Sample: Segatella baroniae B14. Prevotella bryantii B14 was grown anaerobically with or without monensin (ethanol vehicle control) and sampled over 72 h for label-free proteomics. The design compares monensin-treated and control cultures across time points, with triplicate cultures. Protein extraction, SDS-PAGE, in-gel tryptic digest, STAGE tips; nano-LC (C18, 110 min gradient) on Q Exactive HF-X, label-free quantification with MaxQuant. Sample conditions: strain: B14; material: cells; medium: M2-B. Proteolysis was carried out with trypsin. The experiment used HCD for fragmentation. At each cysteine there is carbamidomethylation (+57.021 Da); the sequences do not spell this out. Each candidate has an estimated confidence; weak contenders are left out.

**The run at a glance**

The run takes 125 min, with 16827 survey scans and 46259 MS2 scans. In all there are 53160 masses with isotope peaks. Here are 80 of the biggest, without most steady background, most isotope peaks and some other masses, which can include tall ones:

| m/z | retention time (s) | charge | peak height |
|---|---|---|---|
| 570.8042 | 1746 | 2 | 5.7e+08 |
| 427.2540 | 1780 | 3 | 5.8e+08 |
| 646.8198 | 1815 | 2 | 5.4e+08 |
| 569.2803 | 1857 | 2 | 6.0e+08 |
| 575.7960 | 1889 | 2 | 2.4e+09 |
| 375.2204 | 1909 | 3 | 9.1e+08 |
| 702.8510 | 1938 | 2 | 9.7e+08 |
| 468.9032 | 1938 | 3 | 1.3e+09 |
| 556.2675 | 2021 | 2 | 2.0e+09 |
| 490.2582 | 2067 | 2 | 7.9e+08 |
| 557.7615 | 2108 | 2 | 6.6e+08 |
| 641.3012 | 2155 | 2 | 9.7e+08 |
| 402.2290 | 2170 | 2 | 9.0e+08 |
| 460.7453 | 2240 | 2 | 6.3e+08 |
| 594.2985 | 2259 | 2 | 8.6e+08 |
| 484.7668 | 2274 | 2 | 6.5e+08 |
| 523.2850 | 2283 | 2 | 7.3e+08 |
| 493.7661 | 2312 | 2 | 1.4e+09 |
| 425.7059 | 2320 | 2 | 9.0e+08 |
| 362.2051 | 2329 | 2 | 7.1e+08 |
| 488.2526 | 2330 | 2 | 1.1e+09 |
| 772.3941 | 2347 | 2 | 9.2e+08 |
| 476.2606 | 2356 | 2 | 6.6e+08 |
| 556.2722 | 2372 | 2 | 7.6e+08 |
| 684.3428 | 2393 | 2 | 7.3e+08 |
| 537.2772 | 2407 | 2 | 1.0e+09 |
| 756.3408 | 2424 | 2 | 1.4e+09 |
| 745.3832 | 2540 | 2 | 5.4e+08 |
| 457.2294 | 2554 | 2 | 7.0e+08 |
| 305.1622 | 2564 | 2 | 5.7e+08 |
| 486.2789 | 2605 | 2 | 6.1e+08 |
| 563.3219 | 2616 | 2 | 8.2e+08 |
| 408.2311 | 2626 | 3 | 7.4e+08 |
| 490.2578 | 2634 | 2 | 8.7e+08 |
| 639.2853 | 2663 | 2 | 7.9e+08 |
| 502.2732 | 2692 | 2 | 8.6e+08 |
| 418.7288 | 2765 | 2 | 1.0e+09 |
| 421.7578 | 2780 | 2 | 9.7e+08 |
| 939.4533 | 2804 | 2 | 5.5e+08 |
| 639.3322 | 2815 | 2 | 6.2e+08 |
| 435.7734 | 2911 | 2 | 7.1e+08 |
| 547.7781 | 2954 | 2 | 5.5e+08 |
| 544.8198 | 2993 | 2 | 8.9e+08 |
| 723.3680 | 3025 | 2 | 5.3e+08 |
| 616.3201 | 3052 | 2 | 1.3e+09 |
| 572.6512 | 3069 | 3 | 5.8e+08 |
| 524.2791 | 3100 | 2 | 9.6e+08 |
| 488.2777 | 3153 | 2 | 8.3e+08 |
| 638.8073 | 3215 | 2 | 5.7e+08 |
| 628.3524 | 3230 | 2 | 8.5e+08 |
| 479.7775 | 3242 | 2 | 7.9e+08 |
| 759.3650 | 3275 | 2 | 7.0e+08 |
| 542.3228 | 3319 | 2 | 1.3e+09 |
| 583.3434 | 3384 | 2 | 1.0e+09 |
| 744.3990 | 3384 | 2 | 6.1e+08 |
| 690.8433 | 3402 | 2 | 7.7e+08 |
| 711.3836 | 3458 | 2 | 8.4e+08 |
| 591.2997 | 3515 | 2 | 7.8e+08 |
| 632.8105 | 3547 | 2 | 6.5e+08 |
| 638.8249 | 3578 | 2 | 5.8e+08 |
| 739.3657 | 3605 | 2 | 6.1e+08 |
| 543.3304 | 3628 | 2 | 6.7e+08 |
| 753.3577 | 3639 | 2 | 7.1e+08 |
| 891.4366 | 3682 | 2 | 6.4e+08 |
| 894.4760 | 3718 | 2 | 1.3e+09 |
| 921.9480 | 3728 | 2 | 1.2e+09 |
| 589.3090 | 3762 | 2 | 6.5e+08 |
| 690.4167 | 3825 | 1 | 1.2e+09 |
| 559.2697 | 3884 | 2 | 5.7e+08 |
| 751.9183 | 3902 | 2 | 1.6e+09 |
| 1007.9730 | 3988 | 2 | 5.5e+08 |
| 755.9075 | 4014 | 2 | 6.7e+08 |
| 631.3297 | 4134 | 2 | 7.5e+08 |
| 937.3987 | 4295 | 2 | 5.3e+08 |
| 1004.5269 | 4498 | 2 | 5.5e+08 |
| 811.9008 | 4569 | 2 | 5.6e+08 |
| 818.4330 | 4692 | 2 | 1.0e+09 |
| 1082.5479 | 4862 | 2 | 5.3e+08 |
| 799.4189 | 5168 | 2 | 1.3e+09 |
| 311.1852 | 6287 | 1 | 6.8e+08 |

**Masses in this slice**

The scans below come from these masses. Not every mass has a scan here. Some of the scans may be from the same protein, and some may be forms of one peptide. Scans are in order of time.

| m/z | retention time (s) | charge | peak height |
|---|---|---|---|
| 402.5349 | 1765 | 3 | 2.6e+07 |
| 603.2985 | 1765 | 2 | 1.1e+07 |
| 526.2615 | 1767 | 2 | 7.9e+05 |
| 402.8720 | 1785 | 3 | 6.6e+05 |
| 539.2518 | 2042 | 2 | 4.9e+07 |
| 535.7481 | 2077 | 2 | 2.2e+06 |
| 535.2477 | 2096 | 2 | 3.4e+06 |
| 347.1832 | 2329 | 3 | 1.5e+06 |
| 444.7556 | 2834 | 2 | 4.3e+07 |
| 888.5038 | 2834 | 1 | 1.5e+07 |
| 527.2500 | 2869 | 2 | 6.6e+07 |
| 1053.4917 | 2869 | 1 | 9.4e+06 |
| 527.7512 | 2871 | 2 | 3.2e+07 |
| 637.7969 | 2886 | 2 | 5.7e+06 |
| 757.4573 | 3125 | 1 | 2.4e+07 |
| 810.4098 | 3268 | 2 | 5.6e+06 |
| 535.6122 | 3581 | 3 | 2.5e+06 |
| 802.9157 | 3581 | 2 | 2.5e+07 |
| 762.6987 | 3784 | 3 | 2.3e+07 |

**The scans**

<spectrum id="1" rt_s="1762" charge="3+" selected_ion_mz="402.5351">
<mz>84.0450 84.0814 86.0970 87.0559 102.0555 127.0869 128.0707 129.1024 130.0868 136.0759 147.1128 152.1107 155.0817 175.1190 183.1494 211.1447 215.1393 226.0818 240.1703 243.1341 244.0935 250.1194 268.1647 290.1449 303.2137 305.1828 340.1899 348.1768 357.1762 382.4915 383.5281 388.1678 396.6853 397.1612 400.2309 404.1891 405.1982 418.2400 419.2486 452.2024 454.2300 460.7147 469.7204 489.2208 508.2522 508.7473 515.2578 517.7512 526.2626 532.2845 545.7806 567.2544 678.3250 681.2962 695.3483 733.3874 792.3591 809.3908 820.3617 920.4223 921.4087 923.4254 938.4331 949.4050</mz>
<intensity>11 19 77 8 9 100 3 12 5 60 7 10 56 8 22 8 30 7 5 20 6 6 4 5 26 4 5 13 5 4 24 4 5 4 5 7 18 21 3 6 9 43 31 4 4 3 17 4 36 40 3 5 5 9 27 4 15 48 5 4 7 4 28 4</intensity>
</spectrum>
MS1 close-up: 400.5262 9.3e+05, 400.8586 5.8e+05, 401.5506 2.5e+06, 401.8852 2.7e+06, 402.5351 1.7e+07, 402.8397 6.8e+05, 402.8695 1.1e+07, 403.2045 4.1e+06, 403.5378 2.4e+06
Assignment: GPIENYNDRK (high)
Ions assigned:
mz,ion
84.0450,Imm-E-H2O
84.0814,Imm-K-NH3
86.0970,Imm-L/I
87.0559,Imm-N
102.0555,Imm-E
127.0869,a2
129.1024,y1-H2O
130.0868,y1-NH3
136.0759,Imm-Y
147.1128,y1
152.1107,y2^2
155.0817,b2
183.1494,int. PI-CO
211.1447,int. PI
215.1393,int. IE-CO
226.0818,int. EN-H2O
240.1703,a3
243.1341,int. IE
244.0935,int. EN
268.1647,b3
303.2137,y2
340.1899,int. PIE
348.1768,y5^2
357.1762,int. IEN
383.5281,y9^3
396.6853,y6-NH3^2
400.2309,y3-H2O
405.1982,y6^2
418.2400,y3
454.2300,int. PIEN
460.7147,y7-H2O^2
469.7204,y7^2
515.2578,y4-NH3
517.7512,y8-NH3^2
526.2626,y8^2
532.2845,y4
678.3250,y5-NH3
695.3483,y5
792.3591,y6-NH3
809.3908,y6
920.4223,y7-H2O
921.4087,y7-NH3
938.4331,y7

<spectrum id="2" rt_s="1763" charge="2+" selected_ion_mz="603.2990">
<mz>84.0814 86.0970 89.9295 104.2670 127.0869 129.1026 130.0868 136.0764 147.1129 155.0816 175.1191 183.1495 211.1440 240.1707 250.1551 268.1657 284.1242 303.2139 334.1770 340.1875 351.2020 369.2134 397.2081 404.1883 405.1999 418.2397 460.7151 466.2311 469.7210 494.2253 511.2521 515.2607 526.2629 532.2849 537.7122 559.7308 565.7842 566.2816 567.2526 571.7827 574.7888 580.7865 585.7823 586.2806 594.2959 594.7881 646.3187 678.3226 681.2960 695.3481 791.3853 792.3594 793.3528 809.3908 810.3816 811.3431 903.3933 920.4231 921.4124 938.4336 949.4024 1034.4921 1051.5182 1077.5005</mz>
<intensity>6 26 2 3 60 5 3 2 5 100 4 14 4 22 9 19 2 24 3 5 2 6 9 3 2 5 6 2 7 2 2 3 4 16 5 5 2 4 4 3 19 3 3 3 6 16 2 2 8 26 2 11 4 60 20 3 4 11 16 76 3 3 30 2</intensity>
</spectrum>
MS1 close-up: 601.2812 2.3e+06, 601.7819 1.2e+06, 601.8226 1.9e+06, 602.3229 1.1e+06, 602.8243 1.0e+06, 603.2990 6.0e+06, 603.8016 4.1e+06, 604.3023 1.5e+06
Same neutral mass as scan 1, in a different charge state and at about the same time. The peaks in common include scan 1's y3, y4, y5, y6, y6^2, y7, y7^2 and y8^2.
Assignment: GPIENYNDRK (high)
Ions assigned:
mz,ion
84.0814,Imm-K-NH3
86.0970,Imm-L/I
127.0869,a2
129.1026,y1-H2O
130.0868,y1-NH3
136.0764,Imm-Y
147.1129,y1
155.0816,b2
183.1495,int. PI-CO
211.1440,int. PI
240.1707,a3
250.1551,b3-H2O
268.1657,b3
303.2139,y2
340.1875,int. PIE
369.2134,a4
397.2081,b4
405.1999,y6^2
418.2397,y3
460.7151,y7-H2O^2
469.7210,y7^2
494.2253,b5-NH3
511.2521,b5
515.2607,y4-NH3
526.2629,y8^2
532.2849,y4
565.7842,y9-H2O^2
566.2816,y9-NH3^2
574.7888,y9^2
594.2959,precursor-H2O^2
594.7881,precursor-NH3^2
678.3226,y5-NH3
695.3481,y5
791.3853,y6-H2O
792.3594,y6-NH3
809.3908,y6
903.3933,b8
920.4231,y7-H2O
921.4124,y7-NH3
938.4336,y7
1034.4921,y8-NH3
1051.5182,y8

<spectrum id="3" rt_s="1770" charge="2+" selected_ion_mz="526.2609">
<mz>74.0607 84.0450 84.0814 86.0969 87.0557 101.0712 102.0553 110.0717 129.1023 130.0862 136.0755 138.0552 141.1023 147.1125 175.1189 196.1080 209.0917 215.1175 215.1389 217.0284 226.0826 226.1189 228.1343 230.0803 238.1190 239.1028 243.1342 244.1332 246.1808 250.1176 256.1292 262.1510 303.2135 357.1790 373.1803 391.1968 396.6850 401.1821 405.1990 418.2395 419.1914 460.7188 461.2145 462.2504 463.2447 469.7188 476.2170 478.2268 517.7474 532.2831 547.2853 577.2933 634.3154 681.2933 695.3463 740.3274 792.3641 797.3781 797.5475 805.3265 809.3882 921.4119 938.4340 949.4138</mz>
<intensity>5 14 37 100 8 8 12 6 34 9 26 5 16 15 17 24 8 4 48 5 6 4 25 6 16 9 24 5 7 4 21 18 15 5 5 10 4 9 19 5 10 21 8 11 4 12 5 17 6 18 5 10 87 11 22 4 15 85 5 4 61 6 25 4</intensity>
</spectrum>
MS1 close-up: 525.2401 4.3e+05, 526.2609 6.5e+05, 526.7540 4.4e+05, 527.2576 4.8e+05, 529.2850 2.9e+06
Compared with scan 2, the neutral mass is about 154.08 Da lighter. Shared peaks include that scan's y2, y3, y4, y5, y6, y6^2, y7 and y7^2. Moved by the same mass: scan 2's b4 to 243.1342 (b2 here), b5 to 357.1790 (b3 here).
Assignment: IENYNDRK (high)
Ions assigned:
mz,ion
84.0450,Imm-E-H2O
84.0814,Imm-K-NH3
86.0969,Imm-L/I
87.0557,Imm-N
102.0553,Imm-E
129.1023,y1-H2O
130.0862,y1-NH3
136.0755,Imm-Y
147.1125,y1
215.1389,a2
243.1342,b2
303.2135,y2
357.1790,b3
396.6850,y6-NH3^2
405.1990,y6^2
418.2395,y3
460.7188,y7-H2O^2
469.7188,y7^2
517.7474,precursor-NH3^2
532.2831,y4
695.3463,y5
792.3641,y6-NH3
809.3882,y6
921.4119,y7-NH3
938.4340,y7

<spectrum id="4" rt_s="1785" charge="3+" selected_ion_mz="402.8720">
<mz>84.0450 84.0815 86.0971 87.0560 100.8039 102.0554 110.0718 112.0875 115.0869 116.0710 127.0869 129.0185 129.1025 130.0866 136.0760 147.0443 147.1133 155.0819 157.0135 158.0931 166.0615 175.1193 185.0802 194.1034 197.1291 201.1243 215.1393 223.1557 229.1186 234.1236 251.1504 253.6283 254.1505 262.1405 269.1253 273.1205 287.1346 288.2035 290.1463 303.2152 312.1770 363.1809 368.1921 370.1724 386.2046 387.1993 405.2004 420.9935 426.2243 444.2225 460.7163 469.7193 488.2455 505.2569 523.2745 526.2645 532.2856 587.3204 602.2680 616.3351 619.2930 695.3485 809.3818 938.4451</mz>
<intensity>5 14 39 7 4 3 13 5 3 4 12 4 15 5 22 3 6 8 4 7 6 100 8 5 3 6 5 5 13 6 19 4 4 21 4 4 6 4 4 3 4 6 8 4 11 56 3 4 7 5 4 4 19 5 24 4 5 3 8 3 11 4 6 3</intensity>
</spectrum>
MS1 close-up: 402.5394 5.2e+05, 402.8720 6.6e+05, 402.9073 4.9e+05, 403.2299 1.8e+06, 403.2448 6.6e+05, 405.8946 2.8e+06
Assignment: GPIENYNDRK with an M+1 precursor (fairly high)
Ions assigned:
mz,ion
84.0450,Imm-E-H2O
84.0815,Imm-K-NH3
86.0971,Imm-L/I
87.0560,Imm-N
102.0554,Imm-E
112.0875,Imm-R-NH3
127.0869,a2
129.1025,y1-H2O
130.0866,y1-NH3
136.0760,Imm-Y
147.1133,y1
155.0819,b2
303.2152,y2
405.2004,y6^2
460.7163,y7-H2O^2
469.7193,y7^2
526.2645,y8^2
532.2856,y4
695.3485,y5

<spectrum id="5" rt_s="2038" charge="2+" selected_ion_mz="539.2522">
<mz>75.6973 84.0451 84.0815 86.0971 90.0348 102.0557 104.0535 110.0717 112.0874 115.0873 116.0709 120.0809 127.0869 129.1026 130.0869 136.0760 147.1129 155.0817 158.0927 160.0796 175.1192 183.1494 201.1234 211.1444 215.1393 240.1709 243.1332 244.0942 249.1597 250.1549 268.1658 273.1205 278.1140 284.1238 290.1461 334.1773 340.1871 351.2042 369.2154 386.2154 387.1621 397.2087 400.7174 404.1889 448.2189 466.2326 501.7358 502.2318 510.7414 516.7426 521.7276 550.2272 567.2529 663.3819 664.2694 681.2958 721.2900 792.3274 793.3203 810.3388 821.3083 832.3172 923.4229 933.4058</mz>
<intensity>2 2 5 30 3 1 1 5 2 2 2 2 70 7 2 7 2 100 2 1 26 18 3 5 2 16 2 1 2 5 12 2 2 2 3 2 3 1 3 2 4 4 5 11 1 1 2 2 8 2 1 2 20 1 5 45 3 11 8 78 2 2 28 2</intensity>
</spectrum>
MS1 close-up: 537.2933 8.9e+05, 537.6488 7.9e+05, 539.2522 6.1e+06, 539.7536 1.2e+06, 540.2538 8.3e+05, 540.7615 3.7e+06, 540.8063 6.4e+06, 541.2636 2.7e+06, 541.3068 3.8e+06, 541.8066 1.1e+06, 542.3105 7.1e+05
Compared with scan 2, this peptide measures about 128.09 Da lighter. Recurring here: that scan's b2, b3 and b4. Moved by the same mass: that scan's y2 to 175.1192 (y1 here), y3 to 290.1461 (y2 here), y4 to 404.1889 (y3 here), y5 to 567.2529 (y4 here), y6 to 681.2958 (y5 here).
Assignment: GPIENYNDR (high)
Ions assigned:
mz,ion
84.0451,Imm-E-H2O
86.0971,Imm-L/I
102.0557,Imm-E
112.0874,Imm-R-NH3
127.0869,a2
136.0760,Imm-Y
155.0817,b2
158.0927,y1-NH3
175.1192,y1
183.1494,int. PI-CO
211.1444,int. PI
215.1393,int. IE-CO
240.1709,a3
243.1332,int. IE
244.0942,int. EN
250.1549,b3-H2O
268.1658,b3
273.1205,y2-NH3
278.1140,int. NY
290.1461,y2
340.1871,int. PIE
369.2154,a4
387.1621,y3-NH3
397.2087,b4
404.1889,y3
501.7358,y8-H2O^2
502.2318,y8-NH3^2
510.7414,y8^2
550.2272,y4-NH3
567.2529,y4
664.2694,y5-NH3
681.2958,y5
792.3274,y6-H2O
810.3388,y6
923.4229,y7

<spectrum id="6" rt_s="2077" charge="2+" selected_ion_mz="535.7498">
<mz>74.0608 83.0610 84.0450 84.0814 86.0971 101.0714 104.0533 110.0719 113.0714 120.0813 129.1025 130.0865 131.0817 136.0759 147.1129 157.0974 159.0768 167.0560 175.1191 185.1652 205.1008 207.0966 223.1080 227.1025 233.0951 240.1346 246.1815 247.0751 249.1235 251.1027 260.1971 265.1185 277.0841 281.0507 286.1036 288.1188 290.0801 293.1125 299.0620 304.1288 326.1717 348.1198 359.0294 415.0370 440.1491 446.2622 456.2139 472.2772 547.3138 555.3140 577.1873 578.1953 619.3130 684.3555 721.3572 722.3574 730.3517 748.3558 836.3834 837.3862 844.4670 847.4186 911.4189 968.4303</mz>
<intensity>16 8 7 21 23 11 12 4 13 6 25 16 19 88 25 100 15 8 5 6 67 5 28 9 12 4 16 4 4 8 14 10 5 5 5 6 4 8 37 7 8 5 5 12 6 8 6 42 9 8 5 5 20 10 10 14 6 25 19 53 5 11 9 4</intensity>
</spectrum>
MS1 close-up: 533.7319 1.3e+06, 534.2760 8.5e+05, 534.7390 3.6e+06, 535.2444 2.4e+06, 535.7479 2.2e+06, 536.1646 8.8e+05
Assignment: ASYEM[+15.9949]PEVK with an M+1 precursor (high)
Ions assigned:
mz,ion
84.0450,Imm-E-H2O
84.0814,Imm-K-NH3
104.0533,Imm-M
129.1025,y1-H2O
130.0865,y1-NH3
131.0817,a2
136.0759,Imm-Y
147.1129,y1
159.0768,b2
246.1815,y2
304.1288,b3-H2O
326.1717,int. PEV
440.1491,int. YEM[+15.9949]
456.2139,y7^2
472.2772,y4
555.3140,y5-CH4SO
619.3130,y5
684.3555,y6-CH4SO
730.3517,y6-H2O
748.3558,y6
847.4186,y7-CH4SO
911.4189,y7

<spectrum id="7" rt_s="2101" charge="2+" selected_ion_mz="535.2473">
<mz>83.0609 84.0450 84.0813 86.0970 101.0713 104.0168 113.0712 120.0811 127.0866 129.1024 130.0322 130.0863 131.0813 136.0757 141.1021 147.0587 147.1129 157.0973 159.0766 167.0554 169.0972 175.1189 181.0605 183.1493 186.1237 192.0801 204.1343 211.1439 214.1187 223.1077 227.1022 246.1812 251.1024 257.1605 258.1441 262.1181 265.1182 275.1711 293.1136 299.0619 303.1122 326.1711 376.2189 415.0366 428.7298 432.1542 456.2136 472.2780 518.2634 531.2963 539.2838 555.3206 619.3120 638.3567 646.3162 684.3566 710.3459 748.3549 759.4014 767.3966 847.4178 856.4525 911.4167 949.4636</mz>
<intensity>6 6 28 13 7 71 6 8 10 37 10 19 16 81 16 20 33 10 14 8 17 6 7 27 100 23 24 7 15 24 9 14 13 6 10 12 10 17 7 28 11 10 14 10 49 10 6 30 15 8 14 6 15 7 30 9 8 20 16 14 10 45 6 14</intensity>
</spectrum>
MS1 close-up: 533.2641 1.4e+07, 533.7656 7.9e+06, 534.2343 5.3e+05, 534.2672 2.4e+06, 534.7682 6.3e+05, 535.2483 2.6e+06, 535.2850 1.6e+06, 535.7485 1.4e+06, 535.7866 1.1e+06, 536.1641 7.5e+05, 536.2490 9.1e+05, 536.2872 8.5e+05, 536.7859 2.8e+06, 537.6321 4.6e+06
Assignment: ASYEM[+15.9949]PEVK (high)
Ions assigned:
mz,ion
84.0450,Imm-E-H2O
84.0813,Imm-K-NH3
129.1024,y1-H2O
130.0863,y1-NH3
131.0813,a2
136.0757,Imm-Y
147.1129,y1
159.0766,b2
246.1812,y2
326.1711,int. PEV
456.2136,y7^2
472.2780,y4
619.3120,y5
684.3566,y6-CH4SO
748.3549,y6
847.4178,y7-CH4SO
911.4167,y7

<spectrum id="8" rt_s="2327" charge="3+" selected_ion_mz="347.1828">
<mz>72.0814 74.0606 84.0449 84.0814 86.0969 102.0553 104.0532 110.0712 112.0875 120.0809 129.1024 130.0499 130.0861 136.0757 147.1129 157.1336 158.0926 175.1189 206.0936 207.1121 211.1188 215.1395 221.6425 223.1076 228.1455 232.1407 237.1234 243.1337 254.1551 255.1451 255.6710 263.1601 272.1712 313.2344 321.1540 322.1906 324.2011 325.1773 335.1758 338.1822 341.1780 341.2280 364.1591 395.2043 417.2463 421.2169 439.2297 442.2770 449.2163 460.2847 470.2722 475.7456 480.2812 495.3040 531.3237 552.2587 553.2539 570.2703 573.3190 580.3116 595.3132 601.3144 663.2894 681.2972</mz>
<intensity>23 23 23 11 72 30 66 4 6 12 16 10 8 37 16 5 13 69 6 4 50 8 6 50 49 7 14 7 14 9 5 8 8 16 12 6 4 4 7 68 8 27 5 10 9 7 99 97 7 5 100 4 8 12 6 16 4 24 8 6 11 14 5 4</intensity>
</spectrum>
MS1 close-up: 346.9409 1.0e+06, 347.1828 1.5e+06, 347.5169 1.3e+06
Assignment: ARLEMTYR (high)
Ions assigned:
mz,ion
74.0606,Imm-T
84.0449,Imm-E-H2O
86.0969,Imm-L/I
102.0553,Imm-E
104.0532,Imm-M
112.0875,Imm-R-NH3
136.0757,Imm-Y
158.0926,y1-NH3
175.1189,y1
211.1188,b2-NH3
215.1395,int. LE-CO
228.1455,b2
243.1337,int. LE
313.2344,a3
321.1540,y2-NH3
324.2011,b3-NH3
338.1822,y2
341.1780,precursor-H2O^3
341.2280,b3
421.2169,y3-H2O
439.2297,y3
442.2770,a4
470.2722,b4
475.7456,y7-H2O^2
552.2587,y4-H2O
570.2703,y4
573.3190,a5
601.3144,b5
681.2972,y5-H2O

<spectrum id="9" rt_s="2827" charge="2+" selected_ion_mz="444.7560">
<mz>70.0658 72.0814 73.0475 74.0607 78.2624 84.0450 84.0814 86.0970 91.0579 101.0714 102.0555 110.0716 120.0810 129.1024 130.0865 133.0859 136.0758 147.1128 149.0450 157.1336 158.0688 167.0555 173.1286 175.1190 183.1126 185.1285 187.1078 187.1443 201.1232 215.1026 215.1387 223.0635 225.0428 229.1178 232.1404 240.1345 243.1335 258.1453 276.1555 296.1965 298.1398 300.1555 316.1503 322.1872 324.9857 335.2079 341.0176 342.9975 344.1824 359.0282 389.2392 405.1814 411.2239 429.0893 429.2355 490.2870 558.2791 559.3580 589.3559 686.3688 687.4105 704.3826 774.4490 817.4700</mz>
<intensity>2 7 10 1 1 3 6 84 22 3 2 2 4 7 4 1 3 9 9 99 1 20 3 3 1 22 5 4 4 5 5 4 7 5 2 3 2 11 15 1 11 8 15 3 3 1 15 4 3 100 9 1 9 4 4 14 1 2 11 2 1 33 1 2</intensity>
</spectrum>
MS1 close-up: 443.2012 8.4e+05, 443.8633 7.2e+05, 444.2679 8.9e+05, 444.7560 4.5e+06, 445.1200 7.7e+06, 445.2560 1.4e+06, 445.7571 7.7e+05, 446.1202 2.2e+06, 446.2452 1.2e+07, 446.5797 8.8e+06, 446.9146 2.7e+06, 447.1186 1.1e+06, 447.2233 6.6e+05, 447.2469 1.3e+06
Assignment: ALDVTIEK (high)
Ions assigned:
mz,ion
72.0814,Imm-V
74.0607,Imm-T
84.0450,Imm-E-H2O
84.0814,Imm-K-NH3
86.0970,Imm-L/I
102.0555,Imm-E
129.1024,y1-H2O
130.0865,y1-NH3
147.1128,y1
157.1336,a2
173.1286,int. VT-CO
183.1126,int. VT-H2O
185.1285,b2
187.1078,int. DV-CO
187.1443,int. TI-CO
201.1232,int. VT
215.1026,int. DV
215.1387,int. TI
229.1178,int. LD
243.1335,int. IE
258.1453,y2-H2O
276.1555,y2
298.1398,int. DVT-H2O
300.1555,b3
316.1503,int. DVT
344.1824,y6-NH3^2
389.2392,y3
429.2355,int. LDVT
490.2870,y4
589.3559,y5
686.3688,y6-H2O
704.3826,y6
817.4700,y7

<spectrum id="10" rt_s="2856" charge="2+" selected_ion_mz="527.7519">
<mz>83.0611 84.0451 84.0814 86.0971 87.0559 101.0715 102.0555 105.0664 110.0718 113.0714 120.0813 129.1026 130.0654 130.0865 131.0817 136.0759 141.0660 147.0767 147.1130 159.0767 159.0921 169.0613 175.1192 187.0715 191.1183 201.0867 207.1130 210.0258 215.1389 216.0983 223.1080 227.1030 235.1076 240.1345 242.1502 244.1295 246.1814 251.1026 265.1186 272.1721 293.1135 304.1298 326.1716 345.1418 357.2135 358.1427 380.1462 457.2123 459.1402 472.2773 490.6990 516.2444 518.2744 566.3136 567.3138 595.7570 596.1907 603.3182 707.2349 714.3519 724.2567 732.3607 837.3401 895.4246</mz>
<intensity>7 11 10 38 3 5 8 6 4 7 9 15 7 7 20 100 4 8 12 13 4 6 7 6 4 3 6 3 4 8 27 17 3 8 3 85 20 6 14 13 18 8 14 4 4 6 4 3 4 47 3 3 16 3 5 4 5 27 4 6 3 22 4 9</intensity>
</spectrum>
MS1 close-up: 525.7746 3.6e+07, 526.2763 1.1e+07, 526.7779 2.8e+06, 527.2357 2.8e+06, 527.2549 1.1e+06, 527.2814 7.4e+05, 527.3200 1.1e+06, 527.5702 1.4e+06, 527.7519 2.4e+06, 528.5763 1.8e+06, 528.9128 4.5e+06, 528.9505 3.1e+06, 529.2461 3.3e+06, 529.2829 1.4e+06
Assignment: ASYEMPEVK with an M+1 precursor (high)
Ions assigned:
mz,ion
84.0451,Imm-E-H2O
84.0814,Imm-K-NH3
102.0555,Imm-E
129.1026,y1-H2O
130.0865,y1-NH3
131.0817,a2
136.0759,Imm-Y
141.0660,b2-H2O
147.1130,y1
159.0767,b2
246.1814,y2
304.1298,b3-H2O
326.1716,int. PEV
357.2135,y3-H2O
358.1427,int. EMP
380.1462,int. SYE
457.2123,int. MPEV
472.2773,y4
603.3182,y5
714.3519,y6-H2O
732.3607,y6
895.4246,y7

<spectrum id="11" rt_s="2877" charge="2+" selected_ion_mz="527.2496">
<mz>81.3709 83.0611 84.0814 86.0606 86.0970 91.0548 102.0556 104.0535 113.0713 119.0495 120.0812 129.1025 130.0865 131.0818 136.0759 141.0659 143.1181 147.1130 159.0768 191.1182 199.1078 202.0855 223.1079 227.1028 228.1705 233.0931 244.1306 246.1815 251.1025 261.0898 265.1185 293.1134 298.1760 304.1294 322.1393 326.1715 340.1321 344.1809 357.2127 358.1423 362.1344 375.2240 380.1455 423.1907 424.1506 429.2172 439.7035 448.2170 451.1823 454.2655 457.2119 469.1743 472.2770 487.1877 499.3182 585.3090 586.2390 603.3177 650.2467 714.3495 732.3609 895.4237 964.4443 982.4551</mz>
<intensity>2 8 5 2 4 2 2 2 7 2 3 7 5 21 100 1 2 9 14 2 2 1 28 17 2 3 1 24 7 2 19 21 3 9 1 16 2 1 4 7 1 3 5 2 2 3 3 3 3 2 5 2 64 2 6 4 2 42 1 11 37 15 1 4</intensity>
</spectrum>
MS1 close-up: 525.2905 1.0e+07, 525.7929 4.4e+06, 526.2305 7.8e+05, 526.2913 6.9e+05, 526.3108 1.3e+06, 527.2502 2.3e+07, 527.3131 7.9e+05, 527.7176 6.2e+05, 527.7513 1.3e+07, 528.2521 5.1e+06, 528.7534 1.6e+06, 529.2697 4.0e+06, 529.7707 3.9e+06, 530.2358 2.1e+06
Compared with scan 7, this peptide measures about 16.00 Da lighter. The peaks in common include scan 7's b2, y1, y2 and y4. Moved by the same mass, divided by the ion's charge: scan 7's y5 to 603.3177, y6 to 732.3609, y7 to 895.4237, y7^2 to 448.2170.
Assignment: ASYEMPEVK (high)
Ions assigned:
mz,ion
84.0814,Imm-K-NH3
102.0556,Imm-E
104.0535,Imm-M
129.1025,y1-H2O
130.0865,y1-NH3
131.0818,a2
136.0759,Imm-Y
141.0659,b2-H2O
147.1130,y1
159.0768,b2
199.1078,int. PE-CO
223.1079,int. SY-CO
227.1028,int. PE
228.1705,y2-H2O
233.0931,int. SY-H2O
246.1815,y2
251.1025,int. SY
261.0898,int. EM
265.1185,int. YE-CO
293.1134,int. YE
304.1294,b3-H2O
322.1393,b3
326.1715,int. PEV
340.1321,int. EMP-H2O
357.2127,y3-H2O
358.1423,int. EMP
362.1344,int. SYE-H2O
375.2240,y3
380.1455,int. SYE
423.1907,a4
424.1506,int. YEM
439.7035,y7-NH3^2
448.2170,y7^2
451.1823,b4
454.2655,y4-H2O
457.2119,int. MPEV
472.2770,y4
487.1877,int. EMPE
585.3090,y5-H2O
603.3177,y5
714.3495,y6-H2O
732.3609,y6
895.4237,y7
964.4443,y8-H2O
982.4551,y8

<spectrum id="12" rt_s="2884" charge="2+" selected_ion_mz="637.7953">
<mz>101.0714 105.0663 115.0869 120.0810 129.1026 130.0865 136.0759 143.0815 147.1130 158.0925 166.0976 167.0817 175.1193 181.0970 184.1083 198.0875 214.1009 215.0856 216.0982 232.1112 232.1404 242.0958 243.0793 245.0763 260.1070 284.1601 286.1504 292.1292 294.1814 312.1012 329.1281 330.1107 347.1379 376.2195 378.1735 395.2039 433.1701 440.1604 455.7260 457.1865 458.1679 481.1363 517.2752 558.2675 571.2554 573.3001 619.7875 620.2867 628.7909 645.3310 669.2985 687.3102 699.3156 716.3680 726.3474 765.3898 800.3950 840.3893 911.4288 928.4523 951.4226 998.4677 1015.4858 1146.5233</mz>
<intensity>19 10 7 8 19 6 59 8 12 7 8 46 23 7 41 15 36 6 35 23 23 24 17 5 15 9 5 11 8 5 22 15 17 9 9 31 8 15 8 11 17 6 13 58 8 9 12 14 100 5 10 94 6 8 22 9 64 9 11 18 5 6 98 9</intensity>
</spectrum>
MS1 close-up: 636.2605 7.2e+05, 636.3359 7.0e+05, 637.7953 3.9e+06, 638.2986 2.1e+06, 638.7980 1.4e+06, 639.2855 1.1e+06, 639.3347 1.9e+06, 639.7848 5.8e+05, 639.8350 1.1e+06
Assignment: QMSQIEYYGR (high)
Ions assigned:
mz,ion
101.0714,a1
136.0759,Imm-Y
158.0925,y1-NH3
175.1193,y1
198.0875,int. SQ-H2O
216.0982,int. SQ
232.1112,a2
232.1404,y2
242.0958,b2-H2O
243.0793,b2-NH3
260.1070,b2
329.1281,b3-H2O
330.1107,b3-NH3
347.1379,b3
378.1735,y3-NH3
395.2039,y3
455.7260,y7-H2O^2
457.1865,b4-H2O
458.1679,b4-NH3
558.2675,y4
571.2554,b5-NH3
628.7909,precursor-H2O^2
669.2985,y5-H2O
687.3102,y5
699.3156,b6-H2O
800.3950,y6
911.4288,y7-NH3
928.4523,y7
998.4677,y8-NH3
1015.4858,y8
1146.5233,y9

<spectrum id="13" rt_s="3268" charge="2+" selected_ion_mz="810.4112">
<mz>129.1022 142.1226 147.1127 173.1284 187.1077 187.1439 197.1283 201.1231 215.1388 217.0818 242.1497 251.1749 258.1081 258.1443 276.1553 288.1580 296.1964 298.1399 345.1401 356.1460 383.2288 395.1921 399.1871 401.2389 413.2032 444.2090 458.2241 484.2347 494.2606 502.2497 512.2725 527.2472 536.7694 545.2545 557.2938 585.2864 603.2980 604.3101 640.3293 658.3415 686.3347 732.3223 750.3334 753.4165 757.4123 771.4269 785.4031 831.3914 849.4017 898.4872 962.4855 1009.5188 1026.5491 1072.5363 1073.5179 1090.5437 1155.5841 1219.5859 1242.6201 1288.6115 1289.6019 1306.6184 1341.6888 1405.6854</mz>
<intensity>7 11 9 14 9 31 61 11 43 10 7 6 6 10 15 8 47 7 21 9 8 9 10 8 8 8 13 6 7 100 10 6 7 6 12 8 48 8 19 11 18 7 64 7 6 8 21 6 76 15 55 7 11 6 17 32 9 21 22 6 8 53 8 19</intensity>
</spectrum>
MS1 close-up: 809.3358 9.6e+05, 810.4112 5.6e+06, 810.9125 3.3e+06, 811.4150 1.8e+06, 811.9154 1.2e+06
Assignment: ITVSEQLVM[+15.9949]TPEEK (high)
Ions assigned:
mz,ion
129.1022,y1-H2O
147.1127,y1
173.1284,int. TV-CO
187.1077,int. VS
187.1439,a2
197.1283,b2-H2O
201.1231,int. TV
215.1388,b2
217.0818,int. SE
242.1497,int. QL
258.1081,int. EQ
258.1443,y2-H2O
276.1553,y2
296.1964,b3-H2O
345.1401,int. SEQ
356.1460,int. PEE
383.2288,b4-H2O
401.2389,b4
444.2090,int. VSEQ
458.2241,int. SEQL
484.2347,y4-H2O
502.2497,y4
512.2725,b5-H2O
536.7694,y9-H2O^2
585.2864,y5-H2O
603.2980,y5
640.3293,b6-H2O
658.3415,b6
686.3347,y6-CH4SO
732.3223,y6-H2O
750.3334,y6
753.4165,b7-H2O
771.4269,b7
785.4031,y7-CH4SO
831.3914,y7-H2O
849.4017,y7
898.4872,y8-CH4SO
962.4855,y8
1026.5491,y9-CH4SO
1072.5363,y9-H2O
1073.5179,y9-NH3
1090.5437,y9
1155.5841,y10-CH4SO
1219.5859,y10
1242.6201,y11-CH4SO
1288.6115,y11-H2O
1289.6019,y11-NH3
1306.6184,y11
1341.6888,y12-CH4SO
1405.6854,y12

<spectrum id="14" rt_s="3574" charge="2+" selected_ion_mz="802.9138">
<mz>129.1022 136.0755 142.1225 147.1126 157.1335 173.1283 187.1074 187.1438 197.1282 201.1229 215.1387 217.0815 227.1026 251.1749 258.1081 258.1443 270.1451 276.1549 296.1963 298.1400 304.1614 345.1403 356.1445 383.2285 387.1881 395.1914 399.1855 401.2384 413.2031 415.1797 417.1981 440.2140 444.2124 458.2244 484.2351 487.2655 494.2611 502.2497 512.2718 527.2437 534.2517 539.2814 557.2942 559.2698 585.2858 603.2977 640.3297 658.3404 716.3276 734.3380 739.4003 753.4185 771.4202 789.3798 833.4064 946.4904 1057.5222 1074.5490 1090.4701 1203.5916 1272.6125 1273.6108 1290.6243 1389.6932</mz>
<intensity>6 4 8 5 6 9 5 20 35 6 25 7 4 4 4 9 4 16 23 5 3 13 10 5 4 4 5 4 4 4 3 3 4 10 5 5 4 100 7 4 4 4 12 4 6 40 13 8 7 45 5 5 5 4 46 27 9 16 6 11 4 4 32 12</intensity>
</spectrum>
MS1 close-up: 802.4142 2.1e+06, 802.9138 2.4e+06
Assignment: ITVSEQLVMTPEEK with an M+1 precursor (high)
Ions assigned:
mz,ion
129.1022,y1-H2O
147.1126,y1
173.1283,int. TV-CO
187.1074,int. VS
187.1438,a2
197.1282,b2-H2O
201.1229,int. TV
215.1387,b2
217.0815,int. SE
227.1026,int. PE
258.1081,int. EQ
258.1443,y2-H2O
276.1549,y2
296.1963,b3-H2O
345.1403,int. SEQ
356.1445,int. PEE
383.2285,b4-H2O
387.1881,y3-H2O
401.2384,b4
417.1981,int. TVSE
458.2244,int. SEQL
484.2351,y4-H2O
502.2497,y4
512.2718,b5-H2O
585.2858,y5-H2O
603.2977,y5
640.3297,b6-H2O
658.3404,b6
716.3276,y6-H2O
734.3380,y6
753.4185,b7-H2O
771.4202,b7
833.4064,y7
946.4904,y8
1057.5222,y9-NH3
1074.5490,y9
1203.5916,y10
1272.6125,y11-H2O
1273.6108,y11-H2O+i
1290.6243,y11
1389.6932,y12

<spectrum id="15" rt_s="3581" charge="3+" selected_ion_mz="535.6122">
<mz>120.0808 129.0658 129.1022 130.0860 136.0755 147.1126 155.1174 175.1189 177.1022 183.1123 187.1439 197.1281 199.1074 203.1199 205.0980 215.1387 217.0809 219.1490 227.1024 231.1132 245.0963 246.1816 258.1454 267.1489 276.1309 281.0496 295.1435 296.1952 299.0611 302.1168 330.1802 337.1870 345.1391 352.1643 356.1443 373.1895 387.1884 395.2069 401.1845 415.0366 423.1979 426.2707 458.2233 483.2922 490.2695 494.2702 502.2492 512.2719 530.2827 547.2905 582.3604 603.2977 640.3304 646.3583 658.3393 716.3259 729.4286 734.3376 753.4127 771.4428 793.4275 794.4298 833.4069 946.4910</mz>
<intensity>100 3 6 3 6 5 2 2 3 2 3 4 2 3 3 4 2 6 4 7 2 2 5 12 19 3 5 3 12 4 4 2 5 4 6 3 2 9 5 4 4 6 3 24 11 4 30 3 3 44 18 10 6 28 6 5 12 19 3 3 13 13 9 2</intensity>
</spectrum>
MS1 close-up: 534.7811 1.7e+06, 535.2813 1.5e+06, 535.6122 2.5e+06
Assignment: ITVSEQLVMTPEEK with an M+1 precursor (high)
Ions assigned:
mz,ion
129.1022,y1-H2O
130.0860,y1-NH3
147.1126,y1
187.1439,a2
197.1281,b2-H2O
215.1387,b2
258.1454,y2-H2O
296.1952,b3-H2O
345.1391,int. SEQ
356.1443,int. PEE
387.1884,y3-H2O
458.2233,int. SEQL
502.2492,y4
512.2719,b5-H2O
530.2827,b5
603.2977,y5
640.3304,b6-H2O
658.3393,b6
716.3259,y6-H2O
734.3376,y6
753.4127,b7-H2O
833.4069,y7
946.4910,y8

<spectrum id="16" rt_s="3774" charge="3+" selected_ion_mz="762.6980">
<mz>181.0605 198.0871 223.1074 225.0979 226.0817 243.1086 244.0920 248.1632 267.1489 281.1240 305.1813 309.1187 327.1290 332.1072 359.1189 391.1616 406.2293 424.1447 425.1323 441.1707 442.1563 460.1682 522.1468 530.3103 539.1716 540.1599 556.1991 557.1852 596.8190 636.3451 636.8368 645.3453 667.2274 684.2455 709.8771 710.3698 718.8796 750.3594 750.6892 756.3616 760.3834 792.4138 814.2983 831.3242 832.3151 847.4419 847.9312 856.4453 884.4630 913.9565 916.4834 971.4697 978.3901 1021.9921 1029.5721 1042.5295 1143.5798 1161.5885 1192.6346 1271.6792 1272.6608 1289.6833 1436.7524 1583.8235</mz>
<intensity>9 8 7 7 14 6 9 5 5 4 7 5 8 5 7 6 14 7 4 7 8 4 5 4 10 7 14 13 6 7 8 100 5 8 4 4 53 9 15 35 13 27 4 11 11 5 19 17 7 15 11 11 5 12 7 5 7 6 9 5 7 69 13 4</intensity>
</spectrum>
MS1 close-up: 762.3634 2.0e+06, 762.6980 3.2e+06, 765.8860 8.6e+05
Assignment: QNTDDQFFPYIRPQETGTK with an M+1 precursor (high)
Ions assigned:
mz,ion
225.0979,b2-H2O
226.0817,b2-NH3
243.1086,b2
244.0920,int. DQ
248.1632,y2
305.1813,y3
327.1290,b3-NH3
332.1072,int. TDD
359.1189,int. DDQ
391.1616,int. DQF
406.2293,y4
441.1707,b4-H2O
442.1563,b4-NH3
460.1682,int. TDDQ
530.3103,int. PYIR
556.1991,b5-H2O
557.1852,b5-NH3
596.8190,y10^2
636.3451,y11-H2O^2
636.8368,y11-NH3^2
645.3453,y11^2
709.8771,y12-H2O^2
710.3698,y12-NH3^2
718.8796,y12^2
756.3616,precursor-H2O^3
760.3834,y7
792.4138,y13^2
831.3242,b7-H2O
832.3151,b7-NH3
847.4419,y14-H2O^2
847.9312,y14-NH3^2
856.4453,y14^2
913.9565,y15^2
916.4834,y8
971.4697,y16^2
978.3901,b8-H2O
1021.9921,y17^2
1029.5721,y9
1192.6346,y10
1271.6792,y11-H2O
1272.6608,y11-NH3
1289.6833,y11
1436.7524,y12
1583.8235,y13

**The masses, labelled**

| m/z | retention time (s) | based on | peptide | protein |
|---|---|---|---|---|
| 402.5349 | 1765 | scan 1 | GPIENYNDRK | Beta-galactosidase (D8DW02) |
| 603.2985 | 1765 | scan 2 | GPIENYNDRK | Beta-galactosidase (D8DW02) |
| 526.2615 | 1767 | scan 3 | IENYNDRK | Beta-galactosidase (D8DW02) |
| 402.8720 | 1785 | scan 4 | GPIENYNDRK with an M+1 precursor | Beta-galactosidase (D8DW02) |
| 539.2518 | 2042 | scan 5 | GPIENYNDR | Beta-galactosidase (D8DW02) |
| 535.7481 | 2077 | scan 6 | ASYEM[+15.9949]PEVK with an M+1 precursor | Beta-galactosidase (D8DW02) |
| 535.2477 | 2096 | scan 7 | ASYEM[+15.9949]PEVK | Beta-galactosidase (D8DW02) |
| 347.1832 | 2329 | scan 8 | ARLEMTYR | Beta-galactosidase (D8DW02) |
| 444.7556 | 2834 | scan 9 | ALDVTIEK | Beta-galactosidase (D8DW02) |
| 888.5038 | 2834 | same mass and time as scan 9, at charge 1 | ALDVTIEK | Beta-galactosidase (D8DW02) |
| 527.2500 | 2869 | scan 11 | ASYEMPEVK | Beta-galactosidase (D8DW02) |
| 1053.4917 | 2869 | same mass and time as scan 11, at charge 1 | ASYEMPEVK | Beta-galactosidase (D8DW02) |
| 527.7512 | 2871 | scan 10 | ASYEMPEVK with an M+1 precursor | Beta-galactosidase (D8DW02) |
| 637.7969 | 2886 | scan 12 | QMSQIEYYGR | Beta-galactosidase (D8DW02) |
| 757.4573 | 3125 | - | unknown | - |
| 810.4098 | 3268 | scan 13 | ITVSEQLVM[+15.9949]TPEEK | Beta-galactosidase (D8DW02) |
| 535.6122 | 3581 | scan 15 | ITVSEQLVMTPEEK with an M+1 precursor | Beta-galactosidase (D8DW02) |
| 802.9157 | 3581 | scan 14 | ITVSEQLVMTPEEK with an M+1 precursor | Beta-galactosidase (D8DW02) |
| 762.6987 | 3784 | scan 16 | QNTDDQFFPYIRPQETGTK with an M+1 precursor | Beta-galactosidase (D8DW02) |

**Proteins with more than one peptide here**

- Scans 1, 2, 3, 4, 5, 6, 7, 8, 9, 10, 11, 12, 13, 14, 15 and 16: 9 peptides of Beta-galactosidase (PBR_1723, D8DW02, Segatella baroniae). These scans cover residues 847-854, 865-881, 888-901, 917-936 and 946-964 of its 1064 residues.